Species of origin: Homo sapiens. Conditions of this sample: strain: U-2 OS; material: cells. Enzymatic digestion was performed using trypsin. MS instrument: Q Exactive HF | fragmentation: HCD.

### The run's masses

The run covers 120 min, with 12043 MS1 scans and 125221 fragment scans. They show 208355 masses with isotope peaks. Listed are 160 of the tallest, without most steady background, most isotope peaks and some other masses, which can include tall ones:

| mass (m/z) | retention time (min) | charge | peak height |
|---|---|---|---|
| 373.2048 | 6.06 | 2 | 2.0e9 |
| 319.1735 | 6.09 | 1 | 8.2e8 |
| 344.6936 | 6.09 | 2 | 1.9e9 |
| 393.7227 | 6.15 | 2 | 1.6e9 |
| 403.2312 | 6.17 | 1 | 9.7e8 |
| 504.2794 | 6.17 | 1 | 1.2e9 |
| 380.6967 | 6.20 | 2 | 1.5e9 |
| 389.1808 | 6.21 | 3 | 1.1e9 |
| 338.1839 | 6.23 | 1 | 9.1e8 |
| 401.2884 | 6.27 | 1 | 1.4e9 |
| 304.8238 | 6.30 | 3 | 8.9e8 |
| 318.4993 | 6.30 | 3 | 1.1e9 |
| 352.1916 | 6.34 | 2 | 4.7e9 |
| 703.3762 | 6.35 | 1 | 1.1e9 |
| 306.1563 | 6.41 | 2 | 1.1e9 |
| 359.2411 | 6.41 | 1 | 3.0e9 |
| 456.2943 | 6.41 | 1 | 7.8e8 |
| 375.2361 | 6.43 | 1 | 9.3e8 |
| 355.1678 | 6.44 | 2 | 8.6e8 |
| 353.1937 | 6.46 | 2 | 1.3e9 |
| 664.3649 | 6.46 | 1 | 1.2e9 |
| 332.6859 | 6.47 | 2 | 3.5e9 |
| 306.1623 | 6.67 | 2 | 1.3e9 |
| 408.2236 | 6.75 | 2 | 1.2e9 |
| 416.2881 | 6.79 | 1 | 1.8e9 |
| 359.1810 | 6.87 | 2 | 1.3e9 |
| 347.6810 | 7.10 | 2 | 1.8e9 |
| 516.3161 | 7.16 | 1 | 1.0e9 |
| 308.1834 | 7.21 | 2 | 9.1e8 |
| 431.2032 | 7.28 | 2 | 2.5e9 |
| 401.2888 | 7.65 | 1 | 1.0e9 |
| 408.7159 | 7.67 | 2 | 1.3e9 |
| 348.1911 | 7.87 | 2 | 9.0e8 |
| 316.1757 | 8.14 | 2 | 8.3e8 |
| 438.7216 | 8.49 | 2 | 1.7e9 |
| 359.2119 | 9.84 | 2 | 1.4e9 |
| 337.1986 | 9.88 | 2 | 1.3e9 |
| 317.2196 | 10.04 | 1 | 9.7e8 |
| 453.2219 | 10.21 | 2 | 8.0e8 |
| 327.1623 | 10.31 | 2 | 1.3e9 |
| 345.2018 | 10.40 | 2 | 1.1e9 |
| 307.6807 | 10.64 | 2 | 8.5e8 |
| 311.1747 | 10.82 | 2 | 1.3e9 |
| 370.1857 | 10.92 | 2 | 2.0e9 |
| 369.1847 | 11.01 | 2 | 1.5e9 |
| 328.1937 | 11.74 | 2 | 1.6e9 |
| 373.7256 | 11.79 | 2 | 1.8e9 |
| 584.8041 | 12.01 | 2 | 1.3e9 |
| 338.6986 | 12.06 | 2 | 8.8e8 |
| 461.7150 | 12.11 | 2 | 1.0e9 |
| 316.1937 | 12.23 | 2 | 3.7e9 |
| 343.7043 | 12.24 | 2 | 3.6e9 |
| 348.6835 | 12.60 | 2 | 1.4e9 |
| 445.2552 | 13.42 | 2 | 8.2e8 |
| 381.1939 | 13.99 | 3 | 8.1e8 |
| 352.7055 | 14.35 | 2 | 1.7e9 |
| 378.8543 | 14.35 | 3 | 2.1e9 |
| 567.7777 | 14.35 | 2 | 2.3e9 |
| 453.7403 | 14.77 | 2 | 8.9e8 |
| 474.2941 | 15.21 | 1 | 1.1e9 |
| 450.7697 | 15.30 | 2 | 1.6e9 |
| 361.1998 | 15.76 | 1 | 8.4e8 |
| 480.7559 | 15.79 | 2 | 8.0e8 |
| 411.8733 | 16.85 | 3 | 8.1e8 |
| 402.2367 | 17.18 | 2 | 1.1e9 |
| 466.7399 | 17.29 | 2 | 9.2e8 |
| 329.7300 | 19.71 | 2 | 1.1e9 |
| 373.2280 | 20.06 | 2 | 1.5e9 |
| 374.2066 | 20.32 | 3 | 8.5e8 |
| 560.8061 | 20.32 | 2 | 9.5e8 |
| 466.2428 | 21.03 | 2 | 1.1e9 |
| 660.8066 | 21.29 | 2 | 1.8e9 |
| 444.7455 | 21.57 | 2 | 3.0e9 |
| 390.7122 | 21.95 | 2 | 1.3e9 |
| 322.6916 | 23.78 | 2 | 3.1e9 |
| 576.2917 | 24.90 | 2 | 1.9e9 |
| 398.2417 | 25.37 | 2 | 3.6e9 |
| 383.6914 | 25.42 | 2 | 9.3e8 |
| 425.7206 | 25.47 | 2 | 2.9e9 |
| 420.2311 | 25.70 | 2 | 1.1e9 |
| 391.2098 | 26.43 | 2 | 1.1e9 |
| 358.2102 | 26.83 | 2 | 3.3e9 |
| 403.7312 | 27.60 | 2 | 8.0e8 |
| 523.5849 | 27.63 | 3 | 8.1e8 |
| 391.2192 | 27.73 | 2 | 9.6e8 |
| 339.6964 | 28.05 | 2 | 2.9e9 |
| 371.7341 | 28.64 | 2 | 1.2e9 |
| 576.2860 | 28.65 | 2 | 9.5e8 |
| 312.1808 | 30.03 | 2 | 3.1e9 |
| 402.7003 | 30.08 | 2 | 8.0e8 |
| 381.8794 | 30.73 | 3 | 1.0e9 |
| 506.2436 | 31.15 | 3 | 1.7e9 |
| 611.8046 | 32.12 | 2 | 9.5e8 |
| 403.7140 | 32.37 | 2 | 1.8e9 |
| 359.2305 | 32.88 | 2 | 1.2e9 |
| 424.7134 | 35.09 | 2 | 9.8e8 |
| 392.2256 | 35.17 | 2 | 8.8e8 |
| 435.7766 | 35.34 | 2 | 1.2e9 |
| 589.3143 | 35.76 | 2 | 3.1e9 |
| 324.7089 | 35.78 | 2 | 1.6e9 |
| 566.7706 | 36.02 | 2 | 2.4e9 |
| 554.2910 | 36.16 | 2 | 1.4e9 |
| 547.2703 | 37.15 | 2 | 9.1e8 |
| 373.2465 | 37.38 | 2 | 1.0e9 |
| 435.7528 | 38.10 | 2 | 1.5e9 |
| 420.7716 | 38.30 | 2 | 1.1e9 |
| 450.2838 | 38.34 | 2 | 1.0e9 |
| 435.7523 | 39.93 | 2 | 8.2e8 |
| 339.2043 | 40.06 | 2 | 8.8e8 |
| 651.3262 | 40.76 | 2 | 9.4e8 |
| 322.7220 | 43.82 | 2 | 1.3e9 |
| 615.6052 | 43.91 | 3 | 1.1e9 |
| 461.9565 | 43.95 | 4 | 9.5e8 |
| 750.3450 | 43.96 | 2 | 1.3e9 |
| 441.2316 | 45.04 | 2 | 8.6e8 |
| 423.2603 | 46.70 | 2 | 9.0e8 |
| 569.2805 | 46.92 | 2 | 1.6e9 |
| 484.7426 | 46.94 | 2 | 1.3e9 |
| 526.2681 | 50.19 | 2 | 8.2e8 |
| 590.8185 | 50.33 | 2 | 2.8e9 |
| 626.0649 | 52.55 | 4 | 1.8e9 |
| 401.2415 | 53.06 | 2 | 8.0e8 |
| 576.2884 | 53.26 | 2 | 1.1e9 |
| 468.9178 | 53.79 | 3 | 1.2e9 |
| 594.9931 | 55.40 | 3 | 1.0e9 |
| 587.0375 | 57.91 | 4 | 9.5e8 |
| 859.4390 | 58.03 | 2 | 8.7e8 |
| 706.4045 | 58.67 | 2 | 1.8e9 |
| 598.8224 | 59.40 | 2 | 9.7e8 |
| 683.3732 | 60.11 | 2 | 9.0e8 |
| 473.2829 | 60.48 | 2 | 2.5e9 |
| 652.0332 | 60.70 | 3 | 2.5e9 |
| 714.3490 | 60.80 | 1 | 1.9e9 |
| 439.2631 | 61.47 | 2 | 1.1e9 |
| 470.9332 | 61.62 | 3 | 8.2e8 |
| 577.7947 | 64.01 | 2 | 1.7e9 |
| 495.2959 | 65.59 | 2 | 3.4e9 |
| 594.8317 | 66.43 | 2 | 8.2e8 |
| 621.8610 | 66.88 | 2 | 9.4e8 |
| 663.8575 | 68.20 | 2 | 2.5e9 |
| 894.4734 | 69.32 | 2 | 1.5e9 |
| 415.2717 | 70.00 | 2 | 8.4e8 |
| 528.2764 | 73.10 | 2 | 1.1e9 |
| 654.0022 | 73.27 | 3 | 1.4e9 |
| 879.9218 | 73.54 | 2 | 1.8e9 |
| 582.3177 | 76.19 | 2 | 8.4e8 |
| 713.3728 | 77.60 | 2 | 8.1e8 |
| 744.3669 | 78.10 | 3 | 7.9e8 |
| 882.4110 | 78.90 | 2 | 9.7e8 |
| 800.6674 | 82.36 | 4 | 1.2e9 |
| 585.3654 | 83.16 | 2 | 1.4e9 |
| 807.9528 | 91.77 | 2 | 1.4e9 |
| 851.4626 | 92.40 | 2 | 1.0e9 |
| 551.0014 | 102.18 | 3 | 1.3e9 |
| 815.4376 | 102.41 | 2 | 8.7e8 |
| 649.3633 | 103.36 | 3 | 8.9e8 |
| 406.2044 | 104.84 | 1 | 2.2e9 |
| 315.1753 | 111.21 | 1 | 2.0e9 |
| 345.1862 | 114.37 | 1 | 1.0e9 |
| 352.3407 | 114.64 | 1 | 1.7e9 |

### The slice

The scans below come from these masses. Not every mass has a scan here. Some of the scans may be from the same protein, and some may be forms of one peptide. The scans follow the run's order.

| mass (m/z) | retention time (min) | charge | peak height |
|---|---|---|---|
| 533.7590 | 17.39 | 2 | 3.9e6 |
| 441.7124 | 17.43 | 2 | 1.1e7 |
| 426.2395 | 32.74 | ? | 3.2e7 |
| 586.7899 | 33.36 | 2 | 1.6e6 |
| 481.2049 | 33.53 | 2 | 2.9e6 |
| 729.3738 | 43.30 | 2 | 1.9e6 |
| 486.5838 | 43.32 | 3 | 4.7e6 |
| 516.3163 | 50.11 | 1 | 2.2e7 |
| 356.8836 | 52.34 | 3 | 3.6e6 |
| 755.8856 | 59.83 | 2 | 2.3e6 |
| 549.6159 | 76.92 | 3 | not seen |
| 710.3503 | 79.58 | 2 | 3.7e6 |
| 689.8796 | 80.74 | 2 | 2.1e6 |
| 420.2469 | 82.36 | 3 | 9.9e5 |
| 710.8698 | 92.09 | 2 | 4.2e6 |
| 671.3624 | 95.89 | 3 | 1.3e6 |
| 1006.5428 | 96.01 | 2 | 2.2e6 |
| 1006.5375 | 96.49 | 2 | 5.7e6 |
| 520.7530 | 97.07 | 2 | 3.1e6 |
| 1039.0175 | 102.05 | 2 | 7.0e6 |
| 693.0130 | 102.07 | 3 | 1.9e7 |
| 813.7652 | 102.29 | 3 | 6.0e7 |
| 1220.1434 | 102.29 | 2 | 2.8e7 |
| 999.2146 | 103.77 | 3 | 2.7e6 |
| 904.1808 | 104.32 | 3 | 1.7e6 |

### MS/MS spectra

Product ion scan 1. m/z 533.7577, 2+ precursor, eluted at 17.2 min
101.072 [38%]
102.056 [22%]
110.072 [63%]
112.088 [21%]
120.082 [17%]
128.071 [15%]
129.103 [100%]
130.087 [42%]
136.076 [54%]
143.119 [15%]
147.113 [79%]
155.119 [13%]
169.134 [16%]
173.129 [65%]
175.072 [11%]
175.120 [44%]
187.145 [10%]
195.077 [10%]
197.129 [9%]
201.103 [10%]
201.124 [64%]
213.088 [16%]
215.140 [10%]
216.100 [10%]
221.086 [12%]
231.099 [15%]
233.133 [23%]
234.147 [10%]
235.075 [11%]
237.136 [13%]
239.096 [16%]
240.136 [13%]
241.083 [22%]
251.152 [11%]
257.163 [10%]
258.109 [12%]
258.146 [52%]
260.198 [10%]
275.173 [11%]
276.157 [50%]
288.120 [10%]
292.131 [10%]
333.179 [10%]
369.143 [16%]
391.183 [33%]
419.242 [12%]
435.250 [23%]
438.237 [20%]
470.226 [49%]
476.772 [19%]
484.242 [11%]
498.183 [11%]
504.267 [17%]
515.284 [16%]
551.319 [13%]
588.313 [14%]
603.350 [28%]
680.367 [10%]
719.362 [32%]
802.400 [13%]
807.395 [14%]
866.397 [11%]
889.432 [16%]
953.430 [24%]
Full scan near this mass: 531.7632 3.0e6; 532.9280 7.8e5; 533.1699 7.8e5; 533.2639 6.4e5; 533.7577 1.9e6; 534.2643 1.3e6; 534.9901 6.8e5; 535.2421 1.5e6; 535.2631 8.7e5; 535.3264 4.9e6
Top hit: LSM(+15.99)SQLN(+0.98)EK
Assignment confidence: 0.99
Source protein: ATP-dependent RNA helicase A (DHX9, Q08211)
Peak identities: 129.103 [y1-H2O], 147.113 [y1], 173.129 [a2], 201.124 [b2], 258.146 [y2-H2O], 276.157 [y2], 130.087 [y1-NH3], 101.072 [immonium Q], 391.183 [y3], 719.362 [y6], 953.430 [y8], 102.056 [immonium E], 504.267 [y4], 889.432 [y8-CH4SO], 802.400 [y7-CH4SO], 866.397 [y7]

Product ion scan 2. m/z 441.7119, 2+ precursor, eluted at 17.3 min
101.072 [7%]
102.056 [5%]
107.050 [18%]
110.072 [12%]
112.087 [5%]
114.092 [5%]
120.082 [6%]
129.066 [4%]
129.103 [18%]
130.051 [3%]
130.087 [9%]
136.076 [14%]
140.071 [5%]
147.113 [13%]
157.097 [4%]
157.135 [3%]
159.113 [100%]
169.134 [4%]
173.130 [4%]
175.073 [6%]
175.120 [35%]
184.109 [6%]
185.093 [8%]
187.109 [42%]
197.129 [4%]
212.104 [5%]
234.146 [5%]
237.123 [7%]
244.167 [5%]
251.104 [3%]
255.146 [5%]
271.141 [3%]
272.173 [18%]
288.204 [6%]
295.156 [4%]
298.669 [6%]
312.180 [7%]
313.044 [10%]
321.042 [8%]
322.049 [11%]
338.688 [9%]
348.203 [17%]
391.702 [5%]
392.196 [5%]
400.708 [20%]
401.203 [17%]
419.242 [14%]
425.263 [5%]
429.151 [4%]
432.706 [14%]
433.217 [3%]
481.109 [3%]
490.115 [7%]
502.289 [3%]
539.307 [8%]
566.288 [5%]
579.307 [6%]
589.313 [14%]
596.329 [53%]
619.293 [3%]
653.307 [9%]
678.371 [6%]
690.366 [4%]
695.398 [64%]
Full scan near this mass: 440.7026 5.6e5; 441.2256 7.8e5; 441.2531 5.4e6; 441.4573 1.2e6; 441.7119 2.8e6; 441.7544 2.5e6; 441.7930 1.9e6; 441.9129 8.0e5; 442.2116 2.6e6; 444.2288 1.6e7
Top hit: QTSM(+15.99)FPR
Assignment confidence: 0.98
Source protein: Aspartate--tRNA ligase, cytoplasmic (DARS1, P14868)
Peak identities: 175.120 [y1], 272.173 [y2], 419.242 [y3], 589.313 [y5-CH4SO], 432.706 [precursor-H2O^2], 653.307 [y5], 101.072 [a1], 120.082 [immonium F], 112.087 [immonium R-NH3], 255.146 [y2-NH3], 212.104 [b2-H2O]

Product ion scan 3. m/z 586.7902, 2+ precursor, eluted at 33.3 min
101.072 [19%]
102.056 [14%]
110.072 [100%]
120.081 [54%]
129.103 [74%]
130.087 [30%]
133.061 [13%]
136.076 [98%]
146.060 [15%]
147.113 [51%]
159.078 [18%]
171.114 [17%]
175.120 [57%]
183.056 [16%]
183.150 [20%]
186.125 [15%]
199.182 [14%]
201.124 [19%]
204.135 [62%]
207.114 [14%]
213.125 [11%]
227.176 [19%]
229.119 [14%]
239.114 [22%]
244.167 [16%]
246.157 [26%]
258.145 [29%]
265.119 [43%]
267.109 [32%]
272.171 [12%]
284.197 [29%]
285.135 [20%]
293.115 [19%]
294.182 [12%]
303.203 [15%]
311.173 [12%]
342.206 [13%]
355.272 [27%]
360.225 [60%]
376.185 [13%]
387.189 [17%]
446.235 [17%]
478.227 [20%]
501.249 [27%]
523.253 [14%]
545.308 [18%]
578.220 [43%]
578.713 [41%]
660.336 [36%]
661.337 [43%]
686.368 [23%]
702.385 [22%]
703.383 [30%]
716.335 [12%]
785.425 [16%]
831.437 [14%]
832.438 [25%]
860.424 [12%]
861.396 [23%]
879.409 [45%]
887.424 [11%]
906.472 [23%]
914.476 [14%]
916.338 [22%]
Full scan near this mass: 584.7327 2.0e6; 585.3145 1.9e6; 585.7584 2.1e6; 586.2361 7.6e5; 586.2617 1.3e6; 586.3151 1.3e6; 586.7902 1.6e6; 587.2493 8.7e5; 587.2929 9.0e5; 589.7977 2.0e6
Top hit: HEGFAAALGDGK
Assignment confidence: 0.90
Source protein: Large ribosomal subunit protein bL20m (MRPL20, Q9BYC9)
Peak identities: 110.072 [immonium H], 129.103 [y1-H2O], 204.135 [y2], 120.081 [immonium F], 147.113 [y1], 267.109 [b2], 130.087 [y1-NH3], 906.472 [y10], 239.114 [a2], 702.385 [y8], 186.125 [y2-H2O], 831.437 [y9-H2O], 102.056 [immonium E], 376.185 [y4]

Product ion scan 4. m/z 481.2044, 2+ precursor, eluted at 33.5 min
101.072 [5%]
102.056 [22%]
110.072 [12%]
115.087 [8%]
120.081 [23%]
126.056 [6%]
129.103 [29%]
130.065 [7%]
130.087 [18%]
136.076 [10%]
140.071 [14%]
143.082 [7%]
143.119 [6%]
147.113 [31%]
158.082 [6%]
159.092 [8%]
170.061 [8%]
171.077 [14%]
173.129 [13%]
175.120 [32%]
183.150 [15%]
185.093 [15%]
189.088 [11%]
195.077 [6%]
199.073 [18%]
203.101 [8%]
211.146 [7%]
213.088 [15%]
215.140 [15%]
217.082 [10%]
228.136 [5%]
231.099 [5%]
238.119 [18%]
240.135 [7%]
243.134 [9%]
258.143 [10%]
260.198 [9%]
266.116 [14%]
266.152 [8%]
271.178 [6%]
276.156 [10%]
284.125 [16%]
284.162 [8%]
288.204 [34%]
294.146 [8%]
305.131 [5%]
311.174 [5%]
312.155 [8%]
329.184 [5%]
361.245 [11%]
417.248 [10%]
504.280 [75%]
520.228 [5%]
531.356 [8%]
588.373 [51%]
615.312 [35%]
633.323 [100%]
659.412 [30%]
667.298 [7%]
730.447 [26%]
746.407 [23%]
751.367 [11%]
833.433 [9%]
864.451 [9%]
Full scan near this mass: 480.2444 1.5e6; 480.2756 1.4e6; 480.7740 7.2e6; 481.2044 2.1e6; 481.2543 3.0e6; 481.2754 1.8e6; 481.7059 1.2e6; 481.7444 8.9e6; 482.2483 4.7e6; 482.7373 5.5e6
Top hit: M(+15.99)FFEDEK
Assignment confidence: 0.75
Alternatives: another sequence or form (0.25)
Source protein: Cytoskeleton-associated protein 5 (CKAP5, Q14008), if the peptide is right
Peak identities: 147.113 [y1], 129.103 [y1-H2O], 120.081 [immonium F], 102.056 [immonium E], 130.087 [y1-NH3], 258.143 [y2-H2O], 276.156 [y2], 667.298 [y5], 520.228 [y4]

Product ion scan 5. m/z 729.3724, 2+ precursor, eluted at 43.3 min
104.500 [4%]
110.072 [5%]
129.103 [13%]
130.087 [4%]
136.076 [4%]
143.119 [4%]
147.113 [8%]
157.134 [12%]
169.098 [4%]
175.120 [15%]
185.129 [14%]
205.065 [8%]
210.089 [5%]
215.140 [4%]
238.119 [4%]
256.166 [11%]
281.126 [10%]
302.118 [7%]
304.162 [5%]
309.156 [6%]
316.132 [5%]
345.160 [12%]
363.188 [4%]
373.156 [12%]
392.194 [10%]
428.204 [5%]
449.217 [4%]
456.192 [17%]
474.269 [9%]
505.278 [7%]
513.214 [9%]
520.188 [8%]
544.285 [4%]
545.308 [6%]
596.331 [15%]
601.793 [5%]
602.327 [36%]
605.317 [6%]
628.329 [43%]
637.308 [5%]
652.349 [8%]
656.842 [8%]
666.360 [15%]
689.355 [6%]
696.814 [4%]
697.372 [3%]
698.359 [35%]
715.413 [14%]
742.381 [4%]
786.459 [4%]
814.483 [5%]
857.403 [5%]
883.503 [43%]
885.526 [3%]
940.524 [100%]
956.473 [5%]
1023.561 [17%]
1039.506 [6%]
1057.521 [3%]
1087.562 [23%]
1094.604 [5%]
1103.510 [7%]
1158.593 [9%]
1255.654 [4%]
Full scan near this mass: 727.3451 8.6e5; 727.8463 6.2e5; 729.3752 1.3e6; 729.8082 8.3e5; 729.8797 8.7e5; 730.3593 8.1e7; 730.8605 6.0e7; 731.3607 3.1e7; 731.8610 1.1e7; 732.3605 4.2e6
Top hit: ALAVM(+15.99)VDHLESEK
Assignment confidence: 0.99
Source protein: Cytoskeleton-associated protein 5 (CKAP5, Q14008)
Peak identities: 698.359 [b7-H2O], 185.129 [b2], 129.103 [y1-H2O], 157.134 [a2], 256.166 [b3], 147.113 [y1], 1103.510 [y9], 605.317 [y5], 1039.506 [y9-CH4SO], 637.308 [y11^2], 601.793 [y10^2], 857.403 [y7], 956.473 [y8], 110.072 [immonium H], 742.381 [y6], 130.087 [y1-NH3], 363.188 [y3], 697.372 [precursor-CH4SO^2]

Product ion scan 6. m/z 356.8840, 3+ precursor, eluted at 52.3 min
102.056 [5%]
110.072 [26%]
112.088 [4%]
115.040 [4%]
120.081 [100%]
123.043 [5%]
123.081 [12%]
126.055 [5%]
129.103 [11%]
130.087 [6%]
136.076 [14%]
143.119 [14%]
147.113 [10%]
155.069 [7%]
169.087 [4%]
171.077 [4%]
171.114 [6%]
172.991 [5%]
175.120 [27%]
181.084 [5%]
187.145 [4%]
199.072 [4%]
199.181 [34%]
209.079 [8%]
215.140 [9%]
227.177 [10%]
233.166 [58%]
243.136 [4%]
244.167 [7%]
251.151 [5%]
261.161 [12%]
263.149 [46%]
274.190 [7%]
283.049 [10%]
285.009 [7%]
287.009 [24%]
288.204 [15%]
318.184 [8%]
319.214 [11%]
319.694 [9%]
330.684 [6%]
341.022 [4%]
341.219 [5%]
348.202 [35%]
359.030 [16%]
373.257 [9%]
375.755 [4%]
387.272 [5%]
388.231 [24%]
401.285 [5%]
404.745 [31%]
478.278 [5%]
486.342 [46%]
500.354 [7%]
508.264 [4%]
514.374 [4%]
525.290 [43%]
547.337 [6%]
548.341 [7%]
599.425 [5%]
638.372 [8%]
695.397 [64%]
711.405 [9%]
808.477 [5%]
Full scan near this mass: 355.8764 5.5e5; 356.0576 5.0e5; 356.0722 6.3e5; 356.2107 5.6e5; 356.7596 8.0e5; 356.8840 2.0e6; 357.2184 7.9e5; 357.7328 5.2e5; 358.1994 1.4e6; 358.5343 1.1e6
Top hit: LFLGLHNVR
Assignment confidence: 0.99
Source protein: Aspartate--tRNA ligase, cytoplasmic (DARS1, P14868)
Peak identities: 120.081 [immonium F], 695.397 [y6], 233.166 [a2], 263.149 [y4^2], 525.290 [y4], 348.202 [y6^2], 404.745 [y7^2], 175.120 [y1], 110.072 [immonium H], 388.231 [y3], 143.119 [internal LG-CO], 261.161 [b2], 319.694 [y5^2], 638.372 [y5], 318.184 [internal FLG], 274.190 [y2], 171.114 [internal LG], 251.151 [internal LH], 478.278 [y8^2], 808.477 [y7], 112.088 [immonium R-NH3], 508.264 [y4-NH3]

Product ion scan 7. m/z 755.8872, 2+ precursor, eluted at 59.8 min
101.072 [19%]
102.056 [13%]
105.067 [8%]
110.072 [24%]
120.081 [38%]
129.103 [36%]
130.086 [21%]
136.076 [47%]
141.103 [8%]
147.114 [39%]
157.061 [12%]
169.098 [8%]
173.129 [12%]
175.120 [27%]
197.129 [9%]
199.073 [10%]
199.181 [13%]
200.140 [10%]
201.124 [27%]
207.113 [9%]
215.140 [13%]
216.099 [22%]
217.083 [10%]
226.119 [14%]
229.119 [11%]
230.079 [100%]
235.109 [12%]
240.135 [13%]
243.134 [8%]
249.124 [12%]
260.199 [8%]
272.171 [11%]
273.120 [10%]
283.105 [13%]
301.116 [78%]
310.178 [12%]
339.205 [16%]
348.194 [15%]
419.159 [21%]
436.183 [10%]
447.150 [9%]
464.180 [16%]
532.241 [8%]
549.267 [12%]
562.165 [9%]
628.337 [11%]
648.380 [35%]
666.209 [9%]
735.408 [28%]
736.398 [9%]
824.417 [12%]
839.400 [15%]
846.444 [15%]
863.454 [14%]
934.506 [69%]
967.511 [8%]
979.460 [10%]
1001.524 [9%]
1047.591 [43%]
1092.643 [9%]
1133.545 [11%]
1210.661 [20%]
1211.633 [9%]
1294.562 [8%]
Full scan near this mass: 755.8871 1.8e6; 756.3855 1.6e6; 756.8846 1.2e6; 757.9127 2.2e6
Top hit: NN(+0.98)AYLAQSPQLYK
Assignment confidence: 0.80
Alternatives: N(+0.98)NAYLAQSPQLYK (0.20)
The site of the modification is ambiguous.
Source protein: Aspartate--tRNA ligase, cytoplasmic (DARS1, P14868)
Peak identities under the best match: 230.079 [b2], 301.116 [b3], 934.506 [y8], 136.076 [immonium Y], 1047.591 [y9], 147.114 [y1], 129.103 [y1-H2O], 648.380 [y5], 735.408 [y6], 216.099 [internal QS], 130.086 [y1-NH3], 1210.661 [y10], 101.072 [immonium Q], 339.205 [internal PQL], 464.180 [b4], 846.444 [y7-NH3], 348.194 [internal AYL], 226.119 [internal PQ], 283.105 [b3-H2O], 310.178 [y2], 235.109 [internal AY], 436.183 [a4], 273.120 [a3], 207.113 [internal AY-CO], 447.150 [b4-NH3]

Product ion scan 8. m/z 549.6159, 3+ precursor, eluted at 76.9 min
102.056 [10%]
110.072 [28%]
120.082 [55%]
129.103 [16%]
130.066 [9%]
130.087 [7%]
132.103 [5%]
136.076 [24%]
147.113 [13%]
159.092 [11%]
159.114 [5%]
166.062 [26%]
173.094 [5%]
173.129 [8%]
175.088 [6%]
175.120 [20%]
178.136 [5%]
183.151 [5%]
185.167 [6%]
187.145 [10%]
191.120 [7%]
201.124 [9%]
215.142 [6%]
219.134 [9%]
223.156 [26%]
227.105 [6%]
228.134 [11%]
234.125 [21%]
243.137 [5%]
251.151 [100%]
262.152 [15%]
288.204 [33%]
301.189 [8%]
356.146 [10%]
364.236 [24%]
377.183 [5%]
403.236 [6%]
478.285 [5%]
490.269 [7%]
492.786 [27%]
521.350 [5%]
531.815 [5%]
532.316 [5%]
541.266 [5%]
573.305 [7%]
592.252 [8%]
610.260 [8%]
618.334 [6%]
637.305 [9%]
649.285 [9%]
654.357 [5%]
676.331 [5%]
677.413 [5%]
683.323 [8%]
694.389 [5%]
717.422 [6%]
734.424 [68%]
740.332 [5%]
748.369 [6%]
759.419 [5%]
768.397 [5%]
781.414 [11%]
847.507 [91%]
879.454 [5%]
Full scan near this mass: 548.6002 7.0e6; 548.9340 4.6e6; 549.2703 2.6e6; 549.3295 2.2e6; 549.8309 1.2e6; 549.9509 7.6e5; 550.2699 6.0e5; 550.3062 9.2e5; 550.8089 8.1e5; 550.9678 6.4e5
Top hit: DLM(+15.99)HGLITLM(+15.99)LDSR
Assignment confidence: 0.90
Source protein: Cytoskeleton-associated protein 5 (CKAP5, Q14008)
Peak identities: 110.072 [immonium H], 175.120 [y1], 262.152 [y2], 637.305 [y5], 201.124 [a2], 683.323 [b6], 573.305 [y5-CH4SO], 490.269 [y4], 879.454 [b8-H2O], 377.183 [y3]

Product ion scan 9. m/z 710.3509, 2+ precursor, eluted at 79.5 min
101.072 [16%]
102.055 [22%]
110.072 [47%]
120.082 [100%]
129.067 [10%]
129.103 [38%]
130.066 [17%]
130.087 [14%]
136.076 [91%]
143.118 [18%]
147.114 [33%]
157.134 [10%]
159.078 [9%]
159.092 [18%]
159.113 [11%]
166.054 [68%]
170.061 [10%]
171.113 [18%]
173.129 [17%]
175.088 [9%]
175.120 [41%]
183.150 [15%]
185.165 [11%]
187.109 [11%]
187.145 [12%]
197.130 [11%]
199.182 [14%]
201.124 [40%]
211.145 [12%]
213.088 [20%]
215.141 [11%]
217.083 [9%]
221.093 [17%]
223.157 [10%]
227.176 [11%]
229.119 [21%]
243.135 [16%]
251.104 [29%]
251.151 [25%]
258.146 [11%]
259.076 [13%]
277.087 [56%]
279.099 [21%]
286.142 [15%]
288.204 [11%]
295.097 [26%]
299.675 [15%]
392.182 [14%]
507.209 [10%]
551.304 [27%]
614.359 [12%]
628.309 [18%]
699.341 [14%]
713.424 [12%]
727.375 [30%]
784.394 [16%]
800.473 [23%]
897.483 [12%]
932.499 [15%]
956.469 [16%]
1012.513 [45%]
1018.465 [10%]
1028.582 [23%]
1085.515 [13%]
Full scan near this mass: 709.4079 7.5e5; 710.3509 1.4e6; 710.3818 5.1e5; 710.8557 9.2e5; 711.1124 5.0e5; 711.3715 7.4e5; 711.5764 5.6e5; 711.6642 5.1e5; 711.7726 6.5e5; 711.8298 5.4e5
Top hit: HLTEFVGLDIEM(+15.99)
Assignment confidence: 0.99
Source protein: Aspartate--tRNA ligase, cytoplasmic (DARS1, P14868)
Peak identities: 120.082 [immonium F], 166.054 [y1], 277.087 [y2-H2O], 110.072 [immonium H], 1012.513 [b9], 727.375 [b6], 295.097 [y2], 251.151 [b2], 102.055 [immonium E], 628.309 [b5], 784.394 [b7], 286.142 [internal GLD], 897.483 [b8], 223.157 [a2]

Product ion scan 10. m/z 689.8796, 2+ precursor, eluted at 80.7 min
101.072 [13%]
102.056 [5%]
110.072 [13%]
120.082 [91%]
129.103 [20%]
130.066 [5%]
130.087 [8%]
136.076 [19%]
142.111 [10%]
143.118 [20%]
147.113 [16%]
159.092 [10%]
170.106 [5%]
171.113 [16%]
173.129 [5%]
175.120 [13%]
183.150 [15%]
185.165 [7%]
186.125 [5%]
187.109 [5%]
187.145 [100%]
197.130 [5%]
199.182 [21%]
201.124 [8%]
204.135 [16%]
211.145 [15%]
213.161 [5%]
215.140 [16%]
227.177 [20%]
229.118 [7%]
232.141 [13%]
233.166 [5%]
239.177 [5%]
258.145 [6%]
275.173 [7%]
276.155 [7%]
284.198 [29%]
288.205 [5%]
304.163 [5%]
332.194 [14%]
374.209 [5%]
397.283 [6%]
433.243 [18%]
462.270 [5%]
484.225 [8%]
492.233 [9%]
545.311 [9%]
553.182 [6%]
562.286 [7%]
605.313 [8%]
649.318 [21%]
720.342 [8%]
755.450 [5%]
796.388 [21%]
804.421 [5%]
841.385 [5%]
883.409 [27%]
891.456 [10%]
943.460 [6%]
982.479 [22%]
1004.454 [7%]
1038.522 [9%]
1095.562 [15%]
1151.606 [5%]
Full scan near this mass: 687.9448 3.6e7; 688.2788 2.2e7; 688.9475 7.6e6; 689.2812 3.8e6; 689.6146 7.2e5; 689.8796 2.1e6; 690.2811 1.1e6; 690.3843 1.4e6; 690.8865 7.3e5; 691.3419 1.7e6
Top hit: GIILVYDITDEK
Assignment confidence: 0.99
Source protein: Ras-related protein Rab-13 (RAB13, P51153)
Peak identities: 284.198 [b3], 883.409 [y7], 982.479 [y8], 143.118 [a2], 129.103 [y1-H2O], 136.076 [immonium Y], 147.113 [y1], 171.113 [b2], 1095.562 [y9], 492.233 [y4], 720.342 [y6], 130.087 [y1-NH3], 605.313 [y5], 276.155 [y2], 397.283 [b4], 258.145 [y2-H2O], 102.056 [immonium E]

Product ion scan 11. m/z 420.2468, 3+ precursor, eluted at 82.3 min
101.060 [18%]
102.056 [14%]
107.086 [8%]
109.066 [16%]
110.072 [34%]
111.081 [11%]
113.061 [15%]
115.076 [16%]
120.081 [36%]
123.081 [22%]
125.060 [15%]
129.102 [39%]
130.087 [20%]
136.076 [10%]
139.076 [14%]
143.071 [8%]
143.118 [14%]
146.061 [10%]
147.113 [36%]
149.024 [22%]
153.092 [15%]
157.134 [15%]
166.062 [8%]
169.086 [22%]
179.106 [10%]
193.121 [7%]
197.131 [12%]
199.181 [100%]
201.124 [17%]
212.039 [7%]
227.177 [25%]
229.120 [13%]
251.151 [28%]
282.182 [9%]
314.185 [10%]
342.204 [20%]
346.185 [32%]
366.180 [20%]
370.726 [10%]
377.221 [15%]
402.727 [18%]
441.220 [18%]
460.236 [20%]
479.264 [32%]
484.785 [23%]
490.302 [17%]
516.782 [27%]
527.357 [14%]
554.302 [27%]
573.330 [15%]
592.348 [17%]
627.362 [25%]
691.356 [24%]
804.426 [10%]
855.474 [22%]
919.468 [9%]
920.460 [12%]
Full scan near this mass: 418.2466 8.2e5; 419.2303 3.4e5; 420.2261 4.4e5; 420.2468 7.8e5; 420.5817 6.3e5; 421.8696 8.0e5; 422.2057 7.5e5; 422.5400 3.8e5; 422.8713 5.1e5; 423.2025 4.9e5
Top hit: ILLDIHIFM(+15.99)K
Assignment confidence: 0.99
Source protein: Cytoskeleton-associated protein 5 (CKAP5, Q14008)
Peak identities: 199.181 [a2], 129.102 [y1-H2O], 147.113 [y1], 120.081 [immonium F], 110.072 [immonium H], 346.185 [y5^2], 479.264 [internal LDIH], 516.782 [y8^2], 554.302 [y4], 227.177 [b2], 627.362 [y5-CH4SO], 691.356 [y5], 484.785 [y8-CH4SO^2], 855.474 [y7-CH4SO], 366.180 [internal DIH], 130.087 [y1-NH3], 342.204 [internal LLD], 460.236 [y7^2], 441.220 [y3], 402.727 [y6^2], 490.302 [y4-CH4SO], 377.221 [y3-CH4SO], 573.330 [y9^2], 370.726 [y6-CH4SO^2], 314.185 [y5-CH4SO^2], 919.468 [y7]

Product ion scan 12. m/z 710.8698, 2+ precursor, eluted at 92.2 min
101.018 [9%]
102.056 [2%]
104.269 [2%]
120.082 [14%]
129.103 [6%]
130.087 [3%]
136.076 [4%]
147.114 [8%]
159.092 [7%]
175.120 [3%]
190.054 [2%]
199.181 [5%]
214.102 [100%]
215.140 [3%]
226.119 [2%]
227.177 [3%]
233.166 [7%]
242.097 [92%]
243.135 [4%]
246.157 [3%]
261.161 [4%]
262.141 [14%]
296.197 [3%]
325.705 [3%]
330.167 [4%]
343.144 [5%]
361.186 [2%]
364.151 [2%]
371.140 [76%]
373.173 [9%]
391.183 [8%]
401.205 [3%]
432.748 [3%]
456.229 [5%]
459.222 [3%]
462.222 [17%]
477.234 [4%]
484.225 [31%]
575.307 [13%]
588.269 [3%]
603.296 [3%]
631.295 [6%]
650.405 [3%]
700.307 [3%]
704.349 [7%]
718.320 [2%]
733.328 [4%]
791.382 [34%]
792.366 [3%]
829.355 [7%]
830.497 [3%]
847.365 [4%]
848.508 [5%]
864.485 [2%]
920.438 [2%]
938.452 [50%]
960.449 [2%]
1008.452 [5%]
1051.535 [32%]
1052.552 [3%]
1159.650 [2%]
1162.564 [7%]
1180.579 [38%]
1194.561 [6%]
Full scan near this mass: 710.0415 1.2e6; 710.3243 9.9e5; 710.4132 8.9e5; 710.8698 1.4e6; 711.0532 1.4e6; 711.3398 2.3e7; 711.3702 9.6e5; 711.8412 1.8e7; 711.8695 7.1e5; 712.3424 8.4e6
Top hit: LLSVFQAWDDAR
Assignment confidence: 0.40
Alternatives: another sequence or form (0.60)
Source protein: ATP-dependent RNA helicase A (DHX9, Q08211), if the peptide is right
Peak identities: 120.082 [immonium F], 159.092 [immonium W], 1194.561 [y10], 1008.452 [y8], 199.181 [a2], 733.328 [y6], 246.157 [y2], 227.177 [b2], 296.197 [b3-H2O], 175.120 [y1], 361.186 [y3]

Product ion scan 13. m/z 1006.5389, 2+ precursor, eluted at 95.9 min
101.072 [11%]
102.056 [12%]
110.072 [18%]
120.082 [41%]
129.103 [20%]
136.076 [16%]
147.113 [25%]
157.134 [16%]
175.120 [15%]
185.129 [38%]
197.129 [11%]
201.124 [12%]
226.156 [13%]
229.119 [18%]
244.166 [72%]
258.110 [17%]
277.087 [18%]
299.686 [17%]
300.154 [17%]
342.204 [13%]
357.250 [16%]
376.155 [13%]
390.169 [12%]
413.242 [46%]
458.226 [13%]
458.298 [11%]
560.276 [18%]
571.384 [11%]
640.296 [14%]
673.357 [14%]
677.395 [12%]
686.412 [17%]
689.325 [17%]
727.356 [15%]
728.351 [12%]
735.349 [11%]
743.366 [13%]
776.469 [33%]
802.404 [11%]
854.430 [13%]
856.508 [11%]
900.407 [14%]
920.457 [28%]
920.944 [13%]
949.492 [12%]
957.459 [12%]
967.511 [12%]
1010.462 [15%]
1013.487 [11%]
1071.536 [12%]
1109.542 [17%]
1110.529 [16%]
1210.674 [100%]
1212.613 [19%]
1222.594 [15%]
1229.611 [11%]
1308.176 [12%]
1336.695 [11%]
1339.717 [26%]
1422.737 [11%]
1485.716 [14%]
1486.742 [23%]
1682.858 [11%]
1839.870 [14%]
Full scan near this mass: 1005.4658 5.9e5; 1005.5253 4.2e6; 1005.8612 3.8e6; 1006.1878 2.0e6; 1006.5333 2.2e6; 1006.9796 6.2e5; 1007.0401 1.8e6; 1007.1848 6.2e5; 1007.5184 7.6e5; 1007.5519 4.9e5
Top hit: LALDLM(+15.99)EPEQAVDLTLPK
Assignment confidence: 0.99
Source protein: X-ray repair cross-complementing protein 6 (XRCC6, P12956)
Peak identities: 1210.674 [y11], 244.166 [y2], 413.242 [b4], 185.129 [b2], 1339.717 [y12], 147.113 [y1], 1486.742 [y13], 129.103 [y1-H2O], 300.154 [internal ALD], 686.412 [y6], 157.134 [a2], 357.250 [y3], 673.357 [b6], 640.296 [internal PEQAVD], 376.155 [internal DLM(+15.99)], 342.204 [internal LDL], 226.156 [y2-H2O], 102.056 [immonium E], 390.169 [internal LM(+15.99)E], 101.072 [immonium Q], 856.508 [y8], 458.298 [y4], 802.404 [b7], 571.384 [y5]

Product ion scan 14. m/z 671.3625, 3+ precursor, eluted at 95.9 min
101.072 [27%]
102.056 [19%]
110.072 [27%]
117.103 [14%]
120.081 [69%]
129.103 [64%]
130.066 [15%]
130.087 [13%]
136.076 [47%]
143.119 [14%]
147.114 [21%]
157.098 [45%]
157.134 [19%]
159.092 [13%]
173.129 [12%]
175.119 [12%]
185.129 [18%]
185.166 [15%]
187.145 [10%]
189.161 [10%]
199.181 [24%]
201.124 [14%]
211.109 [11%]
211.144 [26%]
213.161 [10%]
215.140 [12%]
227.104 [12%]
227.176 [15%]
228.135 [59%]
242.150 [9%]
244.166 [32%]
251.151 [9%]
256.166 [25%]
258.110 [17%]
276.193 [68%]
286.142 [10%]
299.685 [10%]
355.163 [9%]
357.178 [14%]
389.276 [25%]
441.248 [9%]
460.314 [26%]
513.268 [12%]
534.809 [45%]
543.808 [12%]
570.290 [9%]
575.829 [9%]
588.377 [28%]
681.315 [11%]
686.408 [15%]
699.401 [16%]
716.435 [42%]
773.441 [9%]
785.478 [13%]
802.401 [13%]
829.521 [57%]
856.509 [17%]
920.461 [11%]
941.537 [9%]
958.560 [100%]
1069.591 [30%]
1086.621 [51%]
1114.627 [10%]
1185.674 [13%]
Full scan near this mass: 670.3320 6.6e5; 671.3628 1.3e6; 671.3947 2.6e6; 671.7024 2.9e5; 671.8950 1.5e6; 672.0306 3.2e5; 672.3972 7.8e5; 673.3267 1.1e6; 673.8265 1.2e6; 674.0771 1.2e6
The same neutral mass as scan 13, in a different charge state and at about the same time. Shared peaks include scan 13's b2, b7, y1, y2, y6 and y8.
Top hit: LALDLM(+15.99)EPEQAVDLTLPK
Assignment confidence: 0.90
Source protein: X-ray repair cross-complementing protein 6 (XRCC6, P12956)
Peak identities: 129.103 [y1-H2O], 244.166 [y2], 101.072 [immonium Q], 147.114 [y1], 102.056 [immonium E], 157.134 [a2], 185.129 [b2], 856.509 [y8], 686.408 [y6], 785.478 [y7], 130.087 [y1-NH3], 802.401 [b7]

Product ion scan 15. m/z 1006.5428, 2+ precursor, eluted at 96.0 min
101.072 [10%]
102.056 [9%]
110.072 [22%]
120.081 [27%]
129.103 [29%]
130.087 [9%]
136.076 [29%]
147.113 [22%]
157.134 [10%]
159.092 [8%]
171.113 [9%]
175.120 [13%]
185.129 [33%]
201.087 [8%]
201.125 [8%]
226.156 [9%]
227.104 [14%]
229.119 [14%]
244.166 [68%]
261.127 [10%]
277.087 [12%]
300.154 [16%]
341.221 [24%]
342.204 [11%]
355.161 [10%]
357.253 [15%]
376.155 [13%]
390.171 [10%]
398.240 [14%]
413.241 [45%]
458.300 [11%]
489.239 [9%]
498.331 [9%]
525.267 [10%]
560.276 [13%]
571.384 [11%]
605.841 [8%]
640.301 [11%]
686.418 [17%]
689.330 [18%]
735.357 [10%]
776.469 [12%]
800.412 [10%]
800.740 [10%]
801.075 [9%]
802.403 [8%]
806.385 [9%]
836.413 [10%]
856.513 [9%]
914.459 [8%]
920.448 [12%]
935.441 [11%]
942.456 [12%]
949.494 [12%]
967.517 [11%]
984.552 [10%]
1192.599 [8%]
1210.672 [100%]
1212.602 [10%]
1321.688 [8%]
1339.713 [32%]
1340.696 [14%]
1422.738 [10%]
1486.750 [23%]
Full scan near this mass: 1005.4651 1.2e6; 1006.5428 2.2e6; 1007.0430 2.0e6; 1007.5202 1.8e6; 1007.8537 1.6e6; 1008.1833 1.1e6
The same neutral mass as scan 14, in a different charge state and at about the same time. The peaks in common include scan 14's b2, b7, y1, y2, y6 and y8.
Top hit: LALDLM(+15.99)EPEQAVDLTLPK
Assignment confidence: 0.98
Source protein: X-ray repair cross-complementing protein 6 (XRCC6, P12956)
Peak identities: 1210.672 [y11], 244.166 [y2], 413.241 [b4], 185.129 [b2], 1339.713 [y12], 129.103 [y1-H2O], 1486.750 [y13], 147.113 [y1], 686.418 [y6], 300.154 [internal ALD], 357.253 [y3], 229.119 [internal LD], 227.104 [internal EP], 376.155 [internal DLM(+15.99)], 277.087 [internal M(+15.99)E], 571.384 [y5], 342.204 [internal LDL], 458.300 [y4], 640.301 [internal PEQAVD], 157.134 [a2], 355.161 [internal PEQ], 101.072 [immonium Q], 390.171 [internal LM(+15.99)E], 261.127 [internal LM(+15.99)], 525.267 [internal PEQAV], 489.239 [internal LDLM(+15.99)], 226.156 [y2-H2O], 856.513 [y8], 171.113 [internal AV], 102.056 [immonium E], 130.087 [y1-NH3], 802.403 [b7], 605.841 [y11^2], 201.125 [internal LD-CO]

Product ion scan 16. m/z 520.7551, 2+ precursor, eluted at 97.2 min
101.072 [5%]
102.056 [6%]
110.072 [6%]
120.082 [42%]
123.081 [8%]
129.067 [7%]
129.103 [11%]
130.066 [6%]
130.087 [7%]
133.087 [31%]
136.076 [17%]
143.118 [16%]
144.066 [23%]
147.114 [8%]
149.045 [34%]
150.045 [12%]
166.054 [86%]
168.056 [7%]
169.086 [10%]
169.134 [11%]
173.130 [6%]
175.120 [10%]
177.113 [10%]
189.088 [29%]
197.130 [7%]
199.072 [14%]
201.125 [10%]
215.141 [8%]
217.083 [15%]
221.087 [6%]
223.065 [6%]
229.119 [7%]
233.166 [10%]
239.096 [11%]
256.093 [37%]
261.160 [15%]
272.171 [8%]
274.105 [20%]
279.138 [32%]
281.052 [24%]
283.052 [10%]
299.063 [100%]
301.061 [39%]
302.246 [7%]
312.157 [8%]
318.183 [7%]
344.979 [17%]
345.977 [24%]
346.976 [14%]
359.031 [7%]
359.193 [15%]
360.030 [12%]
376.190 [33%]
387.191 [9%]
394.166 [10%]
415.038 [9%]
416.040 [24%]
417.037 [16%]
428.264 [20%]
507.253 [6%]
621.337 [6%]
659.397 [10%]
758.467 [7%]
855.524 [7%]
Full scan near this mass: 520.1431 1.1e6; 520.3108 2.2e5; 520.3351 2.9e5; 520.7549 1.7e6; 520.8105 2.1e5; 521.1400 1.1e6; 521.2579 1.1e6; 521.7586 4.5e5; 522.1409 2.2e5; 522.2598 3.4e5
Top hit: DTGIFLDLM(+15.99)
Assignment confidence: 0.99
Source protein: X-ray repair cross-complementing protein 6 (XRCC6, P12956)
Peak identities: 166.054 [y1], 120.082 [immonium F], 256.093 [b3-H2O], 376.190 [internal FLD], 279.138 [y2], 189.088 [a2], 274.105 [b3], 217.083 [b2], 359.193 [a4], 199.072 [b2-H2O], 394.166 [y3], 387.191 [b4], 215.141 [y2-CH4SO], 318.183 [internal GIF], 102.056 [y1-CH4SO], 507.253 [y4]

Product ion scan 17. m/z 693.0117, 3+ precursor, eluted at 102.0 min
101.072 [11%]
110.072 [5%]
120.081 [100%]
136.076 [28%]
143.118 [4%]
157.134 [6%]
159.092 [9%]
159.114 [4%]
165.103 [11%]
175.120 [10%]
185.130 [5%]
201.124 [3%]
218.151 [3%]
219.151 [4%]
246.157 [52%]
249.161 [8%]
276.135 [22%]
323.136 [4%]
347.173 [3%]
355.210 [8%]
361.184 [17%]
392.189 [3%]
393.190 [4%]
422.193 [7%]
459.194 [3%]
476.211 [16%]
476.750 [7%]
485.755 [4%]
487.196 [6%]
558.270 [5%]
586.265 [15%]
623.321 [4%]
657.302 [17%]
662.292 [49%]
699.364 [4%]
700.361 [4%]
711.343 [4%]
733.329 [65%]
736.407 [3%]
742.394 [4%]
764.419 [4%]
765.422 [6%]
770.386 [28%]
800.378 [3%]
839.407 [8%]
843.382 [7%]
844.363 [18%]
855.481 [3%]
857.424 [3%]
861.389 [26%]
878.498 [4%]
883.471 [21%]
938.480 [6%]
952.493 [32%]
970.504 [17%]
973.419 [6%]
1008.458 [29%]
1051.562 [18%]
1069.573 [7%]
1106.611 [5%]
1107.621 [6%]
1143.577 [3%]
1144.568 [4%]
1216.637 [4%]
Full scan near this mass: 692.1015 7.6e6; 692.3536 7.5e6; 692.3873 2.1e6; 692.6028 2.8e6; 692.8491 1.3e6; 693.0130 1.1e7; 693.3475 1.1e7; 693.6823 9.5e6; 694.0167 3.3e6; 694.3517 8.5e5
Top hit: FSDHVALLSVFQAWDDAR
Assignment confidence: 0.99
Source protein: ATP-dependent RNA helicase A (DHX9, Q08211)
Peak identities: 120.081 [immonium F], 733.329 [y6], 246.157 [y2], 662.292 [y5], 952.493 [b9-H2O], 1008.458 [y8], 770.386 [b7], 861.389 [y7], 276.135 [internal FQ], 883.471 [b8], 1051.562 [b10-H2O], 844.363 [y7-NH3], 361.184 [y3], 657.302 [b6], 970.504 [b9], 476.211 [y4], 586.265 [b5], 101.072 [immonium Q], 175.120 [y1], 159.092 [immonium W], 843.382 [y7-H2O], 1069.573 [b10], 476.750 [b9-H2O^2], 422.193 [y7-H2O^2], 487.196 [b4], 157.134 [internal AL-CO], 558.270 [a5], 185.130 [internal AL], 110.072 [immonium H], 742.394 [a7], 699.364 [b13-H2O^2], 323.136 [y5-NH3^2], 1216.637 [b11], 485.755 [b9^2], 347.173 [internal FQA], 201.124 [internal LS], 855.481 [a8]

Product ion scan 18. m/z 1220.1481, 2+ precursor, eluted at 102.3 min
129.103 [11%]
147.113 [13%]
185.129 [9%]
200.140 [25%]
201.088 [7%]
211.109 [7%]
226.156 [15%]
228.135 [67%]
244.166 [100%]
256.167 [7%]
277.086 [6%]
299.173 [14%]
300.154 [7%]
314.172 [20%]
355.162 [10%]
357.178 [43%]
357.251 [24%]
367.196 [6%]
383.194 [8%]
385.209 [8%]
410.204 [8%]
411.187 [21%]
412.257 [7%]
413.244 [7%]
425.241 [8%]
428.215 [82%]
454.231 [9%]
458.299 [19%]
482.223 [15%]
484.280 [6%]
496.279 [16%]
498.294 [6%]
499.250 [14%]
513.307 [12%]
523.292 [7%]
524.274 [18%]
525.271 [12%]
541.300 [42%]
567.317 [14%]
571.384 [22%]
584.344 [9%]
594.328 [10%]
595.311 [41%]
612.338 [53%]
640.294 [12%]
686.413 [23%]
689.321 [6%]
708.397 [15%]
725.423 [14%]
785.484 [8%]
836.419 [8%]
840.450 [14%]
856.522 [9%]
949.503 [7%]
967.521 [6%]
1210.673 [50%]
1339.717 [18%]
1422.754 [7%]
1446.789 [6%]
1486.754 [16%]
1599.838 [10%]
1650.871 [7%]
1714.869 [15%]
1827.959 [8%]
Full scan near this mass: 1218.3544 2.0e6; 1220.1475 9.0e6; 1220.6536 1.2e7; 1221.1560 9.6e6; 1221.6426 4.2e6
Compared with scan 15, the neutral mass is about 427.21 Da heavier. Recurring here: scan 15's y3, y4, y5, y6, y8, y11, y12 and y13. Moved by the same mass: that scan's b2 to 612.338 (b6 here), b4 to 840.450 (b8 here).
Top hit: NLEALALDLM(+15.99)EPEQAVDLTLPK
Assignment confidence: 0.99
Source protein: X-ray repair cross-complementing protein 6 (XRCC6, P12956)
Peak identities: 244.166 [y2], 428.215 [b4], 228.135 [b2], 612.338 [b6], 1210.673 [y11], 357.178 [b3], 541.300 [b5], 595.311 [b6-NH3], 200.140 [a2], 357.251 [y3], 686.413 [y6], 571.384 [y5], 411.187 [b4-NH3], 314.172 [internal LEA], 458.299 [y4], 1339.717 [y12], 524.274 [b5-NH3], 1486.754 [y13], 226.156 [y2-H2O], 708.397 [b7-NH3], 1714.869 [y15], 725.423 [b7], 840.450 [b8], 299.173 [internal QAV], 147.113 [y1], 640.294 [internal PEQAVD], 525.271 [internal PEQAV], 513.307 [a5], 129.103 [y1-H2O], 594.328 [b6-H2O], 355.162 [internal PEQ], 1599.838 [y14], 584.344 [a6], 856.522 [y8], 185.129 [internal AL], 785.484 [y7], 385.209 [internal EALA], 1827.959 [y16], 410.204 [b4-H2O], 1650.871 [y15-CH4SO], 413.244 [internal LALD], 256.167 [internal ALA], 523.292 [b5-H2O], 1422.754 [y13-CH4SO], 201.088 [internal EA], 300.154 [internal ALD], 211.109 [b2-NH3], 277.086 [internal M(+15.99)E]

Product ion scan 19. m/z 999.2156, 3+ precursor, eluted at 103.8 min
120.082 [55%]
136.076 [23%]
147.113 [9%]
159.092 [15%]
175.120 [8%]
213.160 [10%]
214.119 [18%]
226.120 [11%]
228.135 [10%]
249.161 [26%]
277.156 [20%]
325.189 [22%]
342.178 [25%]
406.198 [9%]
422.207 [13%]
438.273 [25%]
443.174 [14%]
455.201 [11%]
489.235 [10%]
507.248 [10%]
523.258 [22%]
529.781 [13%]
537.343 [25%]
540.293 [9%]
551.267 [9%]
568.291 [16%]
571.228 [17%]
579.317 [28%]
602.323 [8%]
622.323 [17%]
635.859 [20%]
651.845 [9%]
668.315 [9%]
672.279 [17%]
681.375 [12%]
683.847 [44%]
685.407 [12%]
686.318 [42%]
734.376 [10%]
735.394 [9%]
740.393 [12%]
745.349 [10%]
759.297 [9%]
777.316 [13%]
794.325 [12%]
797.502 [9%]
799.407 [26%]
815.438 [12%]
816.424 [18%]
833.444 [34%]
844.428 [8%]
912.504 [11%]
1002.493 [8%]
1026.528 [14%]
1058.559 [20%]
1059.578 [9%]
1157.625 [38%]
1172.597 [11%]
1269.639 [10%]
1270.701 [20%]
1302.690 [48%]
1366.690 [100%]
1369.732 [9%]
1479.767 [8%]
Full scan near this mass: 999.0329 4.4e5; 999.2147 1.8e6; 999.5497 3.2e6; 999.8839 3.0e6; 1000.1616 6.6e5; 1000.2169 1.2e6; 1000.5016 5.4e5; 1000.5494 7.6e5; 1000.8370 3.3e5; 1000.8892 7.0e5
Top hit: YIETLNVPGAVLVFLPGWNLIYTM(+15.99)QK
Assignment confidence: 0.99
Source protein: ATP-dependent RNA helicase A (DHX9, Q08211)
Peak identities: 1366.690 [y11], 120.082 [immonium F], 1302.690 [y11-CH4SO], 683.847 [y11^2], 686.318 [y5], 1157.625 [b11], 833.444 [b7], 249.161 [a2], 799.407 [y6], 438.273 [internal PGAVL], 537.343 [internal PGAVLV], 136.076 [immonium Y], 523.258 [y4], 325.189 [internal VPGA], 1270.701 [b12], 277.156 [b2], 1058.559 [b10], 214.119 [internal NV], 816.424 [b7-NH3], 622.323 [y5-CH4SO], 568.291 [internal PGWNL], 159.092 [immonium W], 1026.528 [y8], 422.207 [y3], 815.438 [b7-H2O], 681.375 [internal PGWNLI], 740.393 [y12^2], 226.120 [internal PGA], 734.376 [b6], 489.235 [b4-H2O], 1269.639 [y10], 507.248 [b4], 213.160 [internal VL], 228.135 [internal LN], 651.845 [y11-CH4SO^2], 406.198 [b3], 147.113 [y1], 668.315 [y5-H2O], 602.323 [b5-H2O], 1479.767 [y12]

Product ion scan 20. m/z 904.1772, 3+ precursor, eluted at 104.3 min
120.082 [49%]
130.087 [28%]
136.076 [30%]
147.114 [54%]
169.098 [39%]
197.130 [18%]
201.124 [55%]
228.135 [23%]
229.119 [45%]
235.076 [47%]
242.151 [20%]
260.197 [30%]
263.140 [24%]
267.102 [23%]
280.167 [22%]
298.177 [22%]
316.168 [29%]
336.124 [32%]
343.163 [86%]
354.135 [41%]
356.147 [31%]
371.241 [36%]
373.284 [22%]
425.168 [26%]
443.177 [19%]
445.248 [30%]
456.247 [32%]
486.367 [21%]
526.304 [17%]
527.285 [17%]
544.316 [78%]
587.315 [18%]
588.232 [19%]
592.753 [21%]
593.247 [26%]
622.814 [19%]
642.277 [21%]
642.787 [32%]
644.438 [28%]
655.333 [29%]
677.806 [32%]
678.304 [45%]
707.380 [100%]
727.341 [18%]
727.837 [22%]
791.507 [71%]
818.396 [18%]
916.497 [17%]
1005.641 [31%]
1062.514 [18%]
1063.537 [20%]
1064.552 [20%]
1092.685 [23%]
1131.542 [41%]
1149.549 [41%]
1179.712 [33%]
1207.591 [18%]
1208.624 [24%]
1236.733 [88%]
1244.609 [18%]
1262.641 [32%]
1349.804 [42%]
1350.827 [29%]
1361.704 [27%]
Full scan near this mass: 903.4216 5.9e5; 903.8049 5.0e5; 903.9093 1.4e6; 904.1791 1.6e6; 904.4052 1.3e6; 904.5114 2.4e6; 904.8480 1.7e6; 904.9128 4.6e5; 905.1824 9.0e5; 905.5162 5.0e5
Top hit: PSLFVYPEESLVIGSSTLFSALLIK
Assignment confidence: 0.99
Source protein: X-ray repair cross-complementing protein 6 (XRCC6, P12956)
Peak identities: 707.380 [b6], 1236.733 [y12], 544.316 [b5], 791.507 [y7], 201.124 [internal SL], 147.114 [y1], 120.082 [immonium F], 1349.804 [y13], 1149.549 [b10], 1131.542 [b10-H2O], 1179.712 [y11], 1262.641 [b11], 1005.641 [y9], 356.147 [internal PEE], 136.076 [immonium Y], 445.248 [b4], 260.197 [y2], 655.333 [internal PEESLV], 130.087 [y1-NH3], 644.438 [y6], 1361.704 [b12], 263.140 [internal VY], 1092.685 [y10], 373.284 [y3], 298.177 [b3], 280.167 [b3-H2O], 486.367 [y4], 443.177 [internal PEES], 1062.514 [b9], 1244.609 [b11-H2O], 526.304 [b5-H2O]

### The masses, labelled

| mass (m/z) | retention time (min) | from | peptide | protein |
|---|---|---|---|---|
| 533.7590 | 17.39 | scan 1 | LSM(+15.99)SQLN(+0.98)EK | DHX9 |
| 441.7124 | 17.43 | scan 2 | QTSM(+15.99)FPR | DARS1 |
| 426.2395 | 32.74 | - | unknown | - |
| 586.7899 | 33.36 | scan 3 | HEGFAAALGDGK | MRPL20 |
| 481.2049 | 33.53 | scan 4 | M(+15.99)FFEDEK (uncertain) | CKAP5, if the peptide is right |
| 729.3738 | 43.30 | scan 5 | ALAVM(+15.99)VDHLESEK | CKAP5 |
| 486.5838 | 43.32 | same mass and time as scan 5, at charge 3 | ALAVM(+15.99)VDHLESEK | CKAP5 |
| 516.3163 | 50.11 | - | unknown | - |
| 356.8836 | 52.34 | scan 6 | LFLGLHNVR | DARS1 |
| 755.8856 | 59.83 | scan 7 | NN(+0.98)AYLAQSPQLYK (site uncertain) | DARS1 |
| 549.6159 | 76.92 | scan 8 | DLM(+15.99)HGLITLM(+15.99)LDSR | CKAP5 |
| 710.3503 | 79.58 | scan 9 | HLTEFVGLDIEM(+15.99) | DARS1 |
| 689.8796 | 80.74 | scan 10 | GIILVYDITDEK | RAB13 |
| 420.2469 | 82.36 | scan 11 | ILLDIHIFM(+15.99)K | CKAP5 |
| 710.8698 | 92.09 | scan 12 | LLSVFQAWDDAR (only a guess) | DHX9, if the peptide is right |
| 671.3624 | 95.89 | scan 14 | LALDLM(+15.99)EPEQAVDLTLPK | XRCC6 |
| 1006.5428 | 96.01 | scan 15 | LALDLM(+15.99)EPEQAVDLTLPK | XRCC6 |
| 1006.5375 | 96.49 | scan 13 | LALDLM(+15.99)EPEQAVDLTLPK | XRCC6 |
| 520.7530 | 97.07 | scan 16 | DTGIFLDLM(+15.99) | XRCC6 |
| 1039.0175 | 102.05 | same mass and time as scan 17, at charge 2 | FSDHVALLSVFQAWDDAR | DHX9 |
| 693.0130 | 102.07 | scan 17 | FSDHVALLSVFQAWDDAR | DHX9 |
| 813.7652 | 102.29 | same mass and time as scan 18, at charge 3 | NLEALALDLM(+15.99)EPEQAVDLTLPK | XRCC6 |
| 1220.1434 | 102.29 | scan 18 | NLEALALDLM(+15.99)EPEQAVDLTLPK | XRCC6 |
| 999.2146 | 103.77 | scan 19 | YIETLNVPGAVLVFLPGWNLIYTM(+15.99)QK | DHX9 |
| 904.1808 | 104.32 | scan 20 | PSLFVYPEESLVIGSSTLFSALLIK | XRCC6 |

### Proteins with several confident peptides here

- Scans 1, 17 and 19: 3 peptides of ATP-dependent RNA helicase A (DHX9, Q08211). These scans cover residues 622-630, 643-668 and 912-929 of its 1270 residues. Scan 12 may belong here too.
- Scans 2, 6, 7 and 9: 4 peptides of Aspartate--tRNA ligase, cytoplasmic (DARS1, P14868). These scans cover residues 242-254, 282-293 and 479-494 of its 501 residues.
- Scans 5, 8 and 11: 3 peptides of Cytoskeleton-associated protein 5 (CKAP5, Q14008). These scans cover residues 1223-1235, 1641-1654 and 1732-1741 of its 2032 residues. Scan 4 may belong here too.
- Scans 13, 14, 15, 16, 18 and 20: 4 peptides of X-ray repair cross-complementing protein 6 (XRCC6, P12956). These scans cover residues 195-203, 364-388 and 489-510 of its 609 residues.